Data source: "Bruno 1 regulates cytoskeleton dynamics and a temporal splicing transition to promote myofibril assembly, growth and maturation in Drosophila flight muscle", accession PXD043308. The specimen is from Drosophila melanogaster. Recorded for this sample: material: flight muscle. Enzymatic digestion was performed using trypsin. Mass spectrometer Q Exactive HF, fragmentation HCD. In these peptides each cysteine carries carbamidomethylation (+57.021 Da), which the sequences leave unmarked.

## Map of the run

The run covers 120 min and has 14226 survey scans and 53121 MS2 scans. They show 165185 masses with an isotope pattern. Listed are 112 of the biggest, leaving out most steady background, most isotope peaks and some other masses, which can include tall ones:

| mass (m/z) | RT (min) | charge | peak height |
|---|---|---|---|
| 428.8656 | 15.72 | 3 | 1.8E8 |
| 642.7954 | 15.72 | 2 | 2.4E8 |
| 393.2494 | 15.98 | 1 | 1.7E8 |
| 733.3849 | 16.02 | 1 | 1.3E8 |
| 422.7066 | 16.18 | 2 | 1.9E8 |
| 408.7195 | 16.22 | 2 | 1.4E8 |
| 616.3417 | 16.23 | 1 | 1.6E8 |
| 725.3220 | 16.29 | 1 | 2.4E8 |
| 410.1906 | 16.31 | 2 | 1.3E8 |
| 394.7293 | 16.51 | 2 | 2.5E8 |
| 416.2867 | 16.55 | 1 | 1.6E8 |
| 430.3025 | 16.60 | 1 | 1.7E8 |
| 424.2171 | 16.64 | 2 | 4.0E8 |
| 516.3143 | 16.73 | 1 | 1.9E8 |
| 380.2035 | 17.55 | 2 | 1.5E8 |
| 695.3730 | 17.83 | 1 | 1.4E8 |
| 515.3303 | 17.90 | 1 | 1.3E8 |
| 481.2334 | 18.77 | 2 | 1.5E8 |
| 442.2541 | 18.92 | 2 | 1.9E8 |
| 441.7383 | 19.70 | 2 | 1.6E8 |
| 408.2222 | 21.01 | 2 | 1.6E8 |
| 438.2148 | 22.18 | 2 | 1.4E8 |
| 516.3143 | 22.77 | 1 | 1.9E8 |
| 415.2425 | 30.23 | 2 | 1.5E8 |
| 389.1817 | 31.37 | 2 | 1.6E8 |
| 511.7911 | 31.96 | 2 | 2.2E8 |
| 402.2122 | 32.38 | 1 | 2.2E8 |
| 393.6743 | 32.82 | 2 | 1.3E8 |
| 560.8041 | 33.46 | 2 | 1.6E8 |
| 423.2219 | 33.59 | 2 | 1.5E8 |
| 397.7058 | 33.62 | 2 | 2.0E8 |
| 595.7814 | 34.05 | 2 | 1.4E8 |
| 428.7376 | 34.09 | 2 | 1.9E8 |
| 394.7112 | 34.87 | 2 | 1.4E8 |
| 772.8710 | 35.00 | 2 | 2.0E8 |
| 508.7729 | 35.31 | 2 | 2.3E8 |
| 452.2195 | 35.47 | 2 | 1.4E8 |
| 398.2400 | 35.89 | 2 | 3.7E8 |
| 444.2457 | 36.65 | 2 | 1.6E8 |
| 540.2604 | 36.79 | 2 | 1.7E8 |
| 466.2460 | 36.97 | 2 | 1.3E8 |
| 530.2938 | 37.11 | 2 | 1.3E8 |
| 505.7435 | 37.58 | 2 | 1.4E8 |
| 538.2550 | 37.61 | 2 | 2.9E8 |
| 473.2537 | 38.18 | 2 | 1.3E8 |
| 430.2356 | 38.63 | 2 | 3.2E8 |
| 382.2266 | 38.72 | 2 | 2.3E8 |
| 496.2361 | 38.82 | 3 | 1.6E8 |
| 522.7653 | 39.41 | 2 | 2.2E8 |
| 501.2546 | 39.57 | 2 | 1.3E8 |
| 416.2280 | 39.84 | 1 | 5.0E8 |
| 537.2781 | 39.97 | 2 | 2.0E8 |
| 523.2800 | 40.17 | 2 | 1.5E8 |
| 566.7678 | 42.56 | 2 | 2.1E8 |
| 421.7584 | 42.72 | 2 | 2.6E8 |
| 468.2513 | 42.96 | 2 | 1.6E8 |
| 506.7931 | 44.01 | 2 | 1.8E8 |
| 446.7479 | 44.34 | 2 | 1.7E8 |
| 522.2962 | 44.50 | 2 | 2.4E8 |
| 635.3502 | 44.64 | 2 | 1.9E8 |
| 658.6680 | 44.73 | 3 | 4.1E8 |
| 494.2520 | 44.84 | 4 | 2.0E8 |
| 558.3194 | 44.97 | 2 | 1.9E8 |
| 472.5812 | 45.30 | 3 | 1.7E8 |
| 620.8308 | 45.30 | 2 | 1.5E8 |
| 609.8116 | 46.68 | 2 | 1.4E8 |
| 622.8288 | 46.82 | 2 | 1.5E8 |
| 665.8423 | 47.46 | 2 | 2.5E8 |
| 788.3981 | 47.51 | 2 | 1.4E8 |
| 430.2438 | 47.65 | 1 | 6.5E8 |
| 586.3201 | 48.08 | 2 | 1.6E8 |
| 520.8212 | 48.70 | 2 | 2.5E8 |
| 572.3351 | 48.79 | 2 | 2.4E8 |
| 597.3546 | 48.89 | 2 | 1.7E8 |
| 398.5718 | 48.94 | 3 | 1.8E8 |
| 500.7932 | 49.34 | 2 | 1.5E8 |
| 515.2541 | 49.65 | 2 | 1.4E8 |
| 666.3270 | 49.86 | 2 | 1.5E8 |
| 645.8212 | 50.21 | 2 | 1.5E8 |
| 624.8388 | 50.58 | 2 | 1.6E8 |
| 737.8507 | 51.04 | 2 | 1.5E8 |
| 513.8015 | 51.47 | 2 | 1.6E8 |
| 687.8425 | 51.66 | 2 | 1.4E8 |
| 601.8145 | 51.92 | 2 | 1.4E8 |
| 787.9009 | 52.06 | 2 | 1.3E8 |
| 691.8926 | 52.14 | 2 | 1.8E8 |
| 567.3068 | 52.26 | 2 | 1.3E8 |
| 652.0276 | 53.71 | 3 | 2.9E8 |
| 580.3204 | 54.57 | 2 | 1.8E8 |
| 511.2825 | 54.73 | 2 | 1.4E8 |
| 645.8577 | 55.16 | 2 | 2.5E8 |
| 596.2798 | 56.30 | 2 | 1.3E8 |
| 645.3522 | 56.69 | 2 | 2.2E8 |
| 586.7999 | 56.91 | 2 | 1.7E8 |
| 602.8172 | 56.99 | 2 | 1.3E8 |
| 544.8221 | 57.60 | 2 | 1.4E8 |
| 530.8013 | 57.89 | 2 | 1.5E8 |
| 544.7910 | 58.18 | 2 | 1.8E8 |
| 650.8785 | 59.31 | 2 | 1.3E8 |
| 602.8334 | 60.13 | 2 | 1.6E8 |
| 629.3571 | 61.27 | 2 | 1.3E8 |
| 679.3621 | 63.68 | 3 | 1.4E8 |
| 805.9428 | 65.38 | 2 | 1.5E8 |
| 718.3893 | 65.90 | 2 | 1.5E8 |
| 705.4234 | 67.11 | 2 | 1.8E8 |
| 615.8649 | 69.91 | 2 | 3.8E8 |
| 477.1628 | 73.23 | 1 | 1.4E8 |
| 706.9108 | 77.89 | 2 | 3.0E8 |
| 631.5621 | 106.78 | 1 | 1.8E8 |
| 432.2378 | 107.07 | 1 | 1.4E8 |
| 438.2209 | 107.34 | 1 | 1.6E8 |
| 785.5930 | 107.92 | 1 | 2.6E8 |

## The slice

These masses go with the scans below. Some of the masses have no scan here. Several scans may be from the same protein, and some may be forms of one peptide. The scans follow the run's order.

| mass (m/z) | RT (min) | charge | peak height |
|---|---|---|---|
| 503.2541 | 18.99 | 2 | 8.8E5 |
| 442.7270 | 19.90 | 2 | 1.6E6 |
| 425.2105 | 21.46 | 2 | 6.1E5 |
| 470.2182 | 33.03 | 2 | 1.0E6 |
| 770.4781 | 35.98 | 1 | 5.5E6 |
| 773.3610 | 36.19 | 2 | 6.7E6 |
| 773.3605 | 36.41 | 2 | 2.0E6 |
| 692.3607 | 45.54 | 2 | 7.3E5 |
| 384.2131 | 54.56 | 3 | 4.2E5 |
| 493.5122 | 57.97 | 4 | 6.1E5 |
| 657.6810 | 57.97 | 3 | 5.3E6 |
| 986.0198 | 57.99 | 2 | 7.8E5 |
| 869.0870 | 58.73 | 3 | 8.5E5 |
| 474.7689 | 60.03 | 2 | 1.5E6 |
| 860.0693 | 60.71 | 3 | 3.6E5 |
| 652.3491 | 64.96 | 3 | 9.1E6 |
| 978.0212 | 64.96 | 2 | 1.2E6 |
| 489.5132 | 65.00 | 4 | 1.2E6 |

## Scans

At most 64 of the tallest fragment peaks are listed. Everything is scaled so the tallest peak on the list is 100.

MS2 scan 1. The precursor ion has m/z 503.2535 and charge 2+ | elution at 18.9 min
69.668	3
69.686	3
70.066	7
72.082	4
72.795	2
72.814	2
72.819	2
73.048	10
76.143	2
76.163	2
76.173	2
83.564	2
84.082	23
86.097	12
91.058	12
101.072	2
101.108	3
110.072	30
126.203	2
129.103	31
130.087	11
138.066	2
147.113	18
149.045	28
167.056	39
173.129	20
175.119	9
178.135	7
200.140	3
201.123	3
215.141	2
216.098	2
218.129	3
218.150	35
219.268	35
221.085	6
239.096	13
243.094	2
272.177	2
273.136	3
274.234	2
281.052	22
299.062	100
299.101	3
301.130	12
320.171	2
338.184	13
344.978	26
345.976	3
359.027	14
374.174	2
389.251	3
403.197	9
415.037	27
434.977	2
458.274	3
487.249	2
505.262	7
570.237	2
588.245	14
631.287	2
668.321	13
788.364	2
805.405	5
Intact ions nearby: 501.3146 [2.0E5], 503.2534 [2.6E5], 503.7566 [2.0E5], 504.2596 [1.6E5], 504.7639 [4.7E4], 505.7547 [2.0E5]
Best hit: TVHYTADAK
Assignment confidence: 0.99
Fragment matches:
  72.082 immonium V
  84.082 immonium K-NH3
  101.108 immonium K
  110.072 immonium H
  129.103 y1-H2O
  130.087 y1-NH3
  147.113 y1
  173.129 a2
  200.140 y2-H2O
  201.123 b2
  218.150 y2
  320.171 b3-H2O
  338.184 b3
  403.197 y7 2+
  487.249 y5-H2O
  505.262 y5
  668.321 y6
  788.364 b7

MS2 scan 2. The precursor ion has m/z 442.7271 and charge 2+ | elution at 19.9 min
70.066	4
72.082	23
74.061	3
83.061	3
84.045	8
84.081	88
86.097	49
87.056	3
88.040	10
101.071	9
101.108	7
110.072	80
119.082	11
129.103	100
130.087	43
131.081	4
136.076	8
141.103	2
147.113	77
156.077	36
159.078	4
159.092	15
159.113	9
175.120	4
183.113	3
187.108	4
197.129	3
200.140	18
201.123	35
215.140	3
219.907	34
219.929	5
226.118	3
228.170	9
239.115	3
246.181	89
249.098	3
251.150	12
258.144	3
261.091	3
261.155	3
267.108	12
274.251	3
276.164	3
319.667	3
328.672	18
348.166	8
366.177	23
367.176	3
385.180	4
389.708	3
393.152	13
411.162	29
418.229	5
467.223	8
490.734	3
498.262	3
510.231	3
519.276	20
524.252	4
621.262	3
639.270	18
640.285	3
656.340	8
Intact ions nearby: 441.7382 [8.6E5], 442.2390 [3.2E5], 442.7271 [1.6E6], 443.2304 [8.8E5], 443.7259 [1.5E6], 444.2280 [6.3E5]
Best hit: DLHTGDVK
Assignment confidence: 0.99
Fragment matches:
  72.082 immonium V
  74.061 immonium T
  84.081 immonium K-NH3
  86.097 immonium L/I
  88.040 a1
  101.108 immonium K
  110.072 immonium H
  129.103 y1-H2O
  130.087 y1-NH3
  131.081 TG-CO internal
  147.113 y1
  159.078 TG internal
  201.123 a2
  228.170 y2-H2O
  239.115 HT internal
  246.181 y2
  251.150 LH internal
  319.667 y6-H2O 2+
  328.672 y6 2+
  348.166 b3-H2O
  366.177 b3
  411.162 HTGD internal
  418.229 y4
  467.223 b4
  519.276 y5
  524.252 b5
  621.262 b6-H2O
  639.270 b6
  656.340 y6

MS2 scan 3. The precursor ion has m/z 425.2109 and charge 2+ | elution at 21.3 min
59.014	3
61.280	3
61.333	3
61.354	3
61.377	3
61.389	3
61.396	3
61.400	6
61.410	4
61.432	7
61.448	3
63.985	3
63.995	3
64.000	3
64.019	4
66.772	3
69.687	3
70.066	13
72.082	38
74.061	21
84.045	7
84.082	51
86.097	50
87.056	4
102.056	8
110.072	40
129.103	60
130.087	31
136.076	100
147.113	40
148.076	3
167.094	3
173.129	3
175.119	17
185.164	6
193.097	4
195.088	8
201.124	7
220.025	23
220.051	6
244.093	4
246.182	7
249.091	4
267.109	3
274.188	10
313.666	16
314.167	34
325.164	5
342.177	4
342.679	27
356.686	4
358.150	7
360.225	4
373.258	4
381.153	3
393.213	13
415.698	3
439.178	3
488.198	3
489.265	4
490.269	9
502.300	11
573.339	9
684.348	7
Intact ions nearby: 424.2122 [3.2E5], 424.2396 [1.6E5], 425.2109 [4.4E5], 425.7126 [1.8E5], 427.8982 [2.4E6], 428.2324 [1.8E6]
Best hit: M[+15.9949]EAEVVR
Assignment confidence: 0.90
Fragment matches:
  72.082 immonium V
  84.045 immonium E-H2O
  102.056 immonium E
  175.119 y1
  249.091 a2
  274.188 y2
  373.258 y3
  393.213 prec-CH4SO 2+
  502.300 y4
  573.339 y5

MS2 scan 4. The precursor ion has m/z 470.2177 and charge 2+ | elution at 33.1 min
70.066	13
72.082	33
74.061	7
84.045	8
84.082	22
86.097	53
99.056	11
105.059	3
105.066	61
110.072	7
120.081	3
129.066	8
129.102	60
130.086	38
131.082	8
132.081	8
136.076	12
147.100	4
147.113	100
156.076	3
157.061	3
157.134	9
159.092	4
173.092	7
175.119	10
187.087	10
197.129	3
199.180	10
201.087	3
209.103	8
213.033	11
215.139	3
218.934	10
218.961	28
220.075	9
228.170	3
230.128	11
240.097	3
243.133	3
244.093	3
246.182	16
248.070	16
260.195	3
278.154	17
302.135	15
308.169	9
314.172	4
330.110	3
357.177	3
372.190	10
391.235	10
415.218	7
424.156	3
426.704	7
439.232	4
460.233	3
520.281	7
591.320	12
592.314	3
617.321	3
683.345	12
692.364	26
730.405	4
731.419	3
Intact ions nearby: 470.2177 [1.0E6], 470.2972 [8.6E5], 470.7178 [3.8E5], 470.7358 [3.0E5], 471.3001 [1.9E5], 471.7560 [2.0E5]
Best hit: SCTAEIMK
Assignment confidence: 0.99
Fragment matches:
  74.061 immonium T
  84.045 immonium E-H2O
  84.082 immonium K-NH3
  86.097 immonium L/I
  129.102 y1-H2O
  130.086 y1-NH3
  147.113 y1
  220.075 a2
  248.070 b2
  278.154 y2
  302.135 TAE internal
  314.172 AEI internal
  391.235 y3
  415.218 TAEI internal
  426.704 y7 2+
  520.281 y4
  591.320 y5
  692.364 y6

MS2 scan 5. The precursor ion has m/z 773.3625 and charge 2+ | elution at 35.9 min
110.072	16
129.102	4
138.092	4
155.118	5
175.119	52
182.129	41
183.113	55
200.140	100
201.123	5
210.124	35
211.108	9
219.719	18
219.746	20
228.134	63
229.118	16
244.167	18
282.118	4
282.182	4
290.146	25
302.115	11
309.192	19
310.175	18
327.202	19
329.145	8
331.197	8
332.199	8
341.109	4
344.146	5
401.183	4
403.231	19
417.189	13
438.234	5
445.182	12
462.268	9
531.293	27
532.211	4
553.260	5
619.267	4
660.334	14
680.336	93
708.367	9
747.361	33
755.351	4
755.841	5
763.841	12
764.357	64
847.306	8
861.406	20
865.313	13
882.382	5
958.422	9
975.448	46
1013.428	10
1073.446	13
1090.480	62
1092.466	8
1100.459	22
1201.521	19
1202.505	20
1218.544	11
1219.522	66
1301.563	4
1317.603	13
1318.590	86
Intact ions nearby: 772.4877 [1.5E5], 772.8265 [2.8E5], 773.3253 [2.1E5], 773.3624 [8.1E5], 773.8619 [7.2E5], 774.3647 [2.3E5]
Best hit: QVPMDM[+15.9949]DPGIRDR
Assignment confidence: 0.90
Close rivals: QVPM[+15.9949]DMDPGIRDR (0.05)
Fragment matches, taking the likeliest candidate:
  175.119 y1
  200.140 a2
  210.124 b2-H2O
  211.108 b2-NH3
  228.134 b2
  290.146 y2
  764.357 prec-H2O 2+
  1301.563 y11-NH3
  1318.590 y11
Likely interfering peptide: YSGHSMSDPGTSYR/2 at m/z 772.83, with b4 445.182, b5 532.211, y6 680.336, b8 865.313

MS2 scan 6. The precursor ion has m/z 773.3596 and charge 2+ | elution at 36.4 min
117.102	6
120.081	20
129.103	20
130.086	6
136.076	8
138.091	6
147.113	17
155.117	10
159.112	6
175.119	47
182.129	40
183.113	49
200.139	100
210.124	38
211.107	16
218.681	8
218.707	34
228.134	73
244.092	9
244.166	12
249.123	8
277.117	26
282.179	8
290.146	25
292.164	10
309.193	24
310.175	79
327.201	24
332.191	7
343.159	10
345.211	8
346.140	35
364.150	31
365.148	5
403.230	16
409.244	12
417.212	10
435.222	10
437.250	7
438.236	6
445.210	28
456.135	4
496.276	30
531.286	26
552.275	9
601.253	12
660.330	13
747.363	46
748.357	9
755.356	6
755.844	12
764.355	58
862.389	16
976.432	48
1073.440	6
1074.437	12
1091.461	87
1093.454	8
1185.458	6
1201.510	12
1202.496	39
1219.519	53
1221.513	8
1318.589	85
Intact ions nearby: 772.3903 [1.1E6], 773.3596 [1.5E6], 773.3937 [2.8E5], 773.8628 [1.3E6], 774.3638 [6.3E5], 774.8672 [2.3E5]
Same precursor as scan 5 and at about the same time. Shared peaks include scan 5's b2, y1, y2 and y11.
Best hit: QVPMDM[+15.9949]DPGIRDR
Assignment confidence: 0.70
Close rivals: QVPM[+15.9949]DMDPGIRDR (0.15)
Fragment matches, taking the likeliest candidate:
  175.119 y1
  200.139 a2
  210.124 b2-H2O
  211.107 b2-NH3
  228.134 b2
  290.146 y2
  764.355 prec-H2O 2+
  1318.589 y11

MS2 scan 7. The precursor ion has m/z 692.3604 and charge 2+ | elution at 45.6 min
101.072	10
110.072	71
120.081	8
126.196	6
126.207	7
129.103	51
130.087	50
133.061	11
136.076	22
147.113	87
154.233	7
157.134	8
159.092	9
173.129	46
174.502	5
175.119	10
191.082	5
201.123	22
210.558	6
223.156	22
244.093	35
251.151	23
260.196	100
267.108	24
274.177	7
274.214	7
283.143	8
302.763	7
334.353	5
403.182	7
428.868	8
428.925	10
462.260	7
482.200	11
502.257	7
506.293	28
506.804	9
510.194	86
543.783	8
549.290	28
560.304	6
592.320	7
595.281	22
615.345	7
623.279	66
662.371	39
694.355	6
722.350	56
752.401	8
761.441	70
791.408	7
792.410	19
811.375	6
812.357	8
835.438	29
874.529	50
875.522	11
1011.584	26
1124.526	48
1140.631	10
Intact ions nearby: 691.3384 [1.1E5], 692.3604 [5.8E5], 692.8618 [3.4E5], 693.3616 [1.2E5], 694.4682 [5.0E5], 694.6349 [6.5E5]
Best hit: DQEHIVLSSDIK
Assignment confidence: 0.99
Fragment matches:
  101.072 immonium Q
  110.072 immonium H
  129.103 y1-H2O
  130.087 y1-NH3
  147.113 y1
  173.129 LS-CO internal
  201.123 LS internal
  223.156 HI-CO internal
  244.093 b2
  251.151 HI internal
  260.196 y2
  267.108 EH internal
  403.182 LSSD internal
  462.260 y4
  482.200 a4
  506.293 y9 2+
  510.194 b4
  549.290 y5
  595.281 a5
  623.279 b5
  662.371 y6
  694.355 a6
  722.350 b6
  761.441 y7
  835.438 b7
  874.529 y8
  1011.584 y9
  1124.526 b10
  1140.631 y10

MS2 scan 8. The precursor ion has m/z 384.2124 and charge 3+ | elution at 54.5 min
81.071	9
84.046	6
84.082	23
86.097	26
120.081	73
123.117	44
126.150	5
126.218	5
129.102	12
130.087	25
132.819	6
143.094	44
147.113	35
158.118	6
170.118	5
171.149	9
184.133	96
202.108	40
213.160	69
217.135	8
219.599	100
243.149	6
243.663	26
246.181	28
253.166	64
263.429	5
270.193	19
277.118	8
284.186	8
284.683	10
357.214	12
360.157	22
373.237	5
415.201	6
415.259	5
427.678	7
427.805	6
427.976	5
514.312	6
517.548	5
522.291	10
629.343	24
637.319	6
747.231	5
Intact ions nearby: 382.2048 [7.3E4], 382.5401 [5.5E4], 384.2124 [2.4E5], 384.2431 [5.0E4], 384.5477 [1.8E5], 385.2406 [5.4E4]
Best hit: LRPFDFEVK
Assignment confidence: 0.99
Fragment matches:
  84.082 immonium K-NH3
  86.097 immonium L/I
  120.081 immonium F
  129.102 y1-H2O
  130.087 y1-NH3
  147.113 y1
  246.181 y2
  253.166 b2-NH3
  270.193 b2
  357.214 y3-H2O
  360.157 PFD internal
  514.312 b4
  522.291 y4
  629.343 b5
  637.319 y5

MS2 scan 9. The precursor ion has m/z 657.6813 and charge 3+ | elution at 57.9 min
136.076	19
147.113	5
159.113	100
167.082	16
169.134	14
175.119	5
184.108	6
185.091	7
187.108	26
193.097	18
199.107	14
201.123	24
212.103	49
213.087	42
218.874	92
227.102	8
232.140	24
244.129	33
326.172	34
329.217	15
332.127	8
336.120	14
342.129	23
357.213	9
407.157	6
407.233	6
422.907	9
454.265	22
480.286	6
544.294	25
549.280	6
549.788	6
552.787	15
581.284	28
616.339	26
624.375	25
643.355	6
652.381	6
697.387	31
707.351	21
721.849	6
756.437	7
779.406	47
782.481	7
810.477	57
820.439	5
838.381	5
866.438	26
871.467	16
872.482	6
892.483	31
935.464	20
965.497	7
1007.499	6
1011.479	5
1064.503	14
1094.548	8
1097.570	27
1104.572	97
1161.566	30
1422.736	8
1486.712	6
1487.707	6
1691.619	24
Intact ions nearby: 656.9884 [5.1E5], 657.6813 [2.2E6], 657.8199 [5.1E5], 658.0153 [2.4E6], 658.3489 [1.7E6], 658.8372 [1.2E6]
Best hit: SVGLKPDIPEDLYHM[+15.9949]IK
Assignment confidence: 0.99
Fragment matches:
  136.076 immonium Y
  147.113 y1
  159.113 a2
  187.108 b2
  244.129 b3
  326.172 PDI internal
  329.217 a4
  342.129 PED internal
  357.213 b4
  407.233 y3
  454.265 b9 2+
  544.294 y4
  581.284 y9 2+
  643.355 y5-CH4SO
  697.387 b7
  707.351 y5
  756.437 y6-CH4SO
  782.481 a8
  810.477 b8
  820.439 y6
  871.467 y7-CH4SO
  935.464 y7
  1064.503 y8
  1161.566 y9
  1486.712 y12
  1487.707 y12 isotope

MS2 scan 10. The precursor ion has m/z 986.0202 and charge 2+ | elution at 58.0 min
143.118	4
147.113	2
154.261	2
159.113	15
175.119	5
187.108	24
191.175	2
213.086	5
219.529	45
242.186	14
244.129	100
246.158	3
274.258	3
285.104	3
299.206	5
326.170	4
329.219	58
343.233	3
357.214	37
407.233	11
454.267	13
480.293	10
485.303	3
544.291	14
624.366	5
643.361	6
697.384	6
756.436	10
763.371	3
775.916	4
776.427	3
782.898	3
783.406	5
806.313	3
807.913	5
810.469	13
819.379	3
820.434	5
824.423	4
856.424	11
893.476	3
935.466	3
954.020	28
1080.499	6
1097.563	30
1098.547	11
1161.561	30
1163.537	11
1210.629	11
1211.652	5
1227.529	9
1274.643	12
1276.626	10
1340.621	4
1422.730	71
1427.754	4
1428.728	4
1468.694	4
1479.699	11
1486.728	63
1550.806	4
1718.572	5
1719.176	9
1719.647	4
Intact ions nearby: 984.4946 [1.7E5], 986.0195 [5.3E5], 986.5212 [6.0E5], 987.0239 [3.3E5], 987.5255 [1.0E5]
Same neutral mass as scan 9, in a different charge state and at about the same time. Shared peaks include that scan's b9 2+, y1, y3, y4, y6, y7, y9 and y12.
Best hit: SVGLKPDIPEDLYHM[+15.9949]IK
Assignment confidence: 0.99
Fragment matches:
  147.113 y1
  159.113 a2
  187.108 b2
  213.086 PD internal
  242.186 y2-H2O
  244.129 b3
  285.104 HM[+15.9949] internal
  299.206 GLK internal
  326.170 PDI internal
  329.219 a4
  343.233 y3-CH4SO
  357.214 b4
  407.233 y3
  454.267 b9 2+
  480.293 y4-CH4SO
  485.303 b5
  544.291 y4
  643.361 y5-CH4SO
  697.384 b7
  756.436 y6-CH4SO
  775.916 y13-CH4SO 2+
  782.898 b14 2+
  783.406 b14 2+ isotope
  807.913 y13 2+
  810.469 b8
  820.434 y6
  856.424 b15 2+
  935.466 y7
  954.020 prec-CH4SO 2+
  1097.563 y9-CH4SO
  1161.561 y9
  1274.643 y10
  1422.730 y12-CH4SO
  1427.754 b13
  1486.728 y12

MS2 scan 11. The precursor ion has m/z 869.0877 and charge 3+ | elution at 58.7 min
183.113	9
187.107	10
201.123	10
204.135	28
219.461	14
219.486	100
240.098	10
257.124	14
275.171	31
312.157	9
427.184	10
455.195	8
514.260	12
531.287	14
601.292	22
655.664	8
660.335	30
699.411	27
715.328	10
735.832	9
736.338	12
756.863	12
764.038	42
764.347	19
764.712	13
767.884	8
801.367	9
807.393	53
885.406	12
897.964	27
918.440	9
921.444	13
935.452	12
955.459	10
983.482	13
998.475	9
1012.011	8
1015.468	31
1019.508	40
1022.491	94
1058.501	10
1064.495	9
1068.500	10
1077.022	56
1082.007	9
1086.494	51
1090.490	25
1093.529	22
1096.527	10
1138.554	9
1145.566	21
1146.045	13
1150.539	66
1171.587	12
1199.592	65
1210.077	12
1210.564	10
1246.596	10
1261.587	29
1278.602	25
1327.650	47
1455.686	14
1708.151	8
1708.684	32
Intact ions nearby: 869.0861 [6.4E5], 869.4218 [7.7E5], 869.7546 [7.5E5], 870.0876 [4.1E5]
Best hit: LSELDDRADALQQGASQFEQQAGK
Assignment confidence: 0.99
Fragment matches:
  183.113 b2-H2O
  187.107 y2-NH3
  201.123 b2
  204.135 y2
  257.124 QQ internal
  275.171 y3
  312.157 b3-H2O
  514.260 y5-NH3
  531.287 y5
  660.335 y6
  756.863 b14 2+
  807.393 y7
  918.440 y8-NH3
  935.452 y8
  1015.468 b9
  1022.491 y9
  1068.500 b10-H2O
  1082.007 y20 2+
  1086.494 b10
  1093.529 y10
  1138.554 y21 2+
  1150.539 y11
  1171.587 a11
  1199.592 b11
  1246.596 y23 2+
  1261.587 y12-NH3
  1278.602 y12
  1327.650 b12
  1455.686 b13

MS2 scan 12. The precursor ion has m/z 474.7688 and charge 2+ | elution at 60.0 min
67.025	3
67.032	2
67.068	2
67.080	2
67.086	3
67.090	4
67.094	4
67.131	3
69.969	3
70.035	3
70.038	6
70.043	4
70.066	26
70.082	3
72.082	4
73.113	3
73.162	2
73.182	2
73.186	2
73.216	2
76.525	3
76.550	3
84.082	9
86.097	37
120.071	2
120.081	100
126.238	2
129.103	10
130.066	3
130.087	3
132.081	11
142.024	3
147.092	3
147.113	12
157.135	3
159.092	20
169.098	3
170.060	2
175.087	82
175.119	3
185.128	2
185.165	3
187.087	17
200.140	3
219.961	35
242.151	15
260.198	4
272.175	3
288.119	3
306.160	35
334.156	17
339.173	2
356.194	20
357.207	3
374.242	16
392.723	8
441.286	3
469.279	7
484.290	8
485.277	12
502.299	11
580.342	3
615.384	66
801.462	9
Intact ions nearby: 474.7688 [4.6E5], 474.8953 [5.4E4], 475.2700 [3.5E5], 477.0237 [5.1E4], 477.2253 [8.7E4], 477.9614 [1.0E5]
Best hit: FWLQNLK
Assignment confidence: 0.99
Fragment matches:
  84.082 immonium K-NH3
  86.097 immonium L/I
  120.081 immonium F
  129.103 y1-H2O
  130.087 y1-NH3
  147.113 y1
  159.092 immonium W
  242.151 LQ internal
  260.198 y2
  306.160 a2
  334.156 b2
  356.194 LQN internal
  374.242 y3
  392.723 y6-NH3 2+
  469.279 LQNL internal
  484.290 y4-H2O
  485.277 y4-NH3
  502.299 y4
  615.384 y5
  801.462 y6

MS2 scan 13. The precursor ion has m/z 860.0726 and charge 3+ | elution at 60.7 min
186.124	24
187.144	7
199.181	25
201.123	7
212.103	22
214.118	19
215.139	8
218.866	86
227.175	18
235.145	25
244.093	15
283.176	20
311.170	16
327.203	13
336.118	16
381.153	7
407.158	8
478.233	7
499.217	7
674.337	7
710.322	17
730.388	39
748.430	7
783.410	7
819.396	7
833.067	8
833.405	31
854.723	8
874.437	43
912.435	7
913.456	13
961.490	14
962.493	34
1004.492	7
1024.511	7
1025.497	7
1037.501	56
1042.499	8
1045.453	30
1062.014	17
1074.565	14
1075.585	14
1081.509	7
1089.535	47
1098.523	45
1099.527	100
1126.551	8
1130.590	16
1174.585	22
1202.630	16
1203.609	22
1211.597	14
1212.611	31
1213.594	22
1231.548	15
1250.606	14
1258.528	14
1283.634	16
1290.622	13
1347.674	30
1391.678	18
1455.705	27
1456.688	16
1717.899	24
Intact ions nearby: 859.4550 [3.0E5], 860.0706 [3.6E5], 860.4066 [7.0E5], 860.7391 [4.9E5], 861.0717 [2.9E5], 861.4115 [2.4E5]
Best hit: DHQFTVTTDWPGGVYGSPTVNGSR
Assignment confidence: 0.90
Fragment matches:
  212.103 PGG internal
  214.118 GGV internal
  311.170 PGGV internal
  381.153 b3
  674.337 y14 2+
  710.322 b6-H2O
  730.388 y7
  874.437 y9
  912.435 b8-H2O
  1037.501 y10
  1045.453 b9
  1099.527 y21 2+
  1231.548 b10
  1250.606 y13
  1347.674 y14

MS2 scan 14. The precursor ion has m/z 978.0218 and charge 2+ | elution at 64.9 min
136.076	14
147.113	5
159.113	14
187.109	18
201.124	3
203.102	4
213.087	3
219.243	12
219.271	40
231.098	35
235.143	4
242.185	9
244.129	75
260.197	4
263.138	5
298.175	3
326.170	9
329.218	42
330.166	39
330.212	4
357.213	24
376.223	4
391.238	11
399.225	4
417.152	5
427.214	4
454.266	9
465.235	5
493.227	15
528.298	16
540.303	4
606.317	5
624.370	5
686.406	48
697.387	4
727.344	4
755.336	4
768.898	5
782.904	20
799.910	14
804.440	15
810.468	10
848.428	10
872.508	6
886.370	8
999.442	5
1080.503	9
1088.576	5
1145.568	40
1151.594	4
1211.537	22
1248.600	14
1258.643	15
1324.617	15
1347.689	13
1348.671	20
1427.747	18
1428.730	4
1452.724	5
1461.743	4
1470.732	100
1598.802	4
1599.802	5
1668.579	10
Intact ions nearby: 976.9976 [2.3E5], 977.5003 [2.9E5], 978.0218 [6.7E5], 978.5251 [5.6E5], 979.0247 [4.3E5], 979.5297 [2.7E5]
Relative to scan 9, the neutral mass is about 15.99 Da lighter. Shared peaks include scan 9's b2, b3, b4, b7, b8, b9 2+ and y1. Moved by the same mass: that scan's y3 to 391.238, y4 to 528.298, y6 to 804.440, y9 to 1145.568, y12 to 1470.732.
Best hit: SVGLKPDIPEDLYHMIK
Assignment confidence: 0.99
Fragment matches:
  136.076 immonium Y
  147.113 y1
  159.113 a2
  187.109 b2
  213.087 PD internal
  242.185 y2-H2O
  244.129 b3
  260.197 y2
  326.170 PDI internal
  329.218 a4
  357.213 b4
  391.238 y3
  454.266 b9 2+
  528.298 y4
  697.387 b7
  755.336 PEDLYH internal
  782.904 b14 2+
  799.910 y13 2+
  804.440 y6
  810.468 b8
  848.428 b15 2+
  1145.568 y9
  1151.594 b11
  1258.643 y10
  1427.747 b13
  1452.724 y12-H2O
  1470.732 y12

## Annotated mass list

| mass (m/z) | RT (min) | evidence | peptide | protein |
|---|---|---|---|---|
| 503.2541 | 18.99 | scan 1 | TVHYTADAK | Cpr76Bc |
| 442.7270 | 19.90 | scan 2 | DLHTGDVK | Cpr76Bc |
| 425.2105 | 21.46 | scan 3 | M[+15.9949]EAEVVR | Sply |
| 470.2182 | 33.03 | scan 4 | SCTAEIMK | Sply |
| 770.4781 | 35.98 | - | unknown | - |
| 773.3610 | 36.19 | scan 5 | QVPMDM[+15.9949]DPGIRDR (site uncertain) | Cpr76Bc |
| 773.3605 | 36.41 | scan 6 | QVPMDM[+15.9949]DPGIRDR (site uncertain) | Cpr76Bc |
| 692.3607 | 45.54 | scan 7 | DQEHIVLSSDIK | Cpr76Bc |
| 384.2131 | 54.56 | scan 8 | LRPFDFEVK | Sply |
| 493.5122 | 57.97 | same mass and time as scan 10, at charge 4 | SVGLKPDIPEDLYHM[+15.9949]IK | RpS13 |
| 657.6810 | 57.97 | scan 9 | SVGLKPDIPEDLYHM[+15.9949]IK | RpS13 |
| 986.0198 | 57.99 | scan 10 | SVGLKPDIPEDLYHM[+15.9949]IK | RpS13 |
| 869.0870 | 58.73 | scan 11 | LSELDDRADALQQGASQFEQQAGK | nSyb |
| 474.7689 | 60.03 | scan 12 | FWLQNLK | nSyb |
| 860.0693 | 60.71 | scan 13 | DHQFTVTTDWPGGVYGSPTVNGSR | Sply |
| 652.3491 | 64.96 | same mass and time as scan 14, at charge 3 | SVGLKPDIPEDLYHMIK | RpS13 |
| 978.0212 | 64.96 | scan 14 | SVGLKPDIPEDLYHMIK | RpS13 |
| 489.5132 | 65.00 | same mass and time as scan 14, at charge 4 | SVGLKPDIPEDLYHMIK | RpS13 |

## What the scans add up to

- Scans 1, 2, 5, 6 and 7: 4 peptides of Cuticular protein 76Bc, isoform C (Cpr76Bc, Q4V6L8). These scans cover residues 64-71, 97-105, 147-158 and 188-200 of its 424 residues.
- Scans 3, 4, 8 and 13: 4 peptides of Sphingosine-1-phosphate lyase (Sply, Q9V7Y2). These scans cover residues 172-178, 323-331, 362-385 and 495-502 of its 545 residues.
- Scans 11 and 12: 2 peptides of Neuronal synaptobrevin (nSyb, Q9W0C1). These scans cover residues 70-93 and 98-104 of its 183 residues.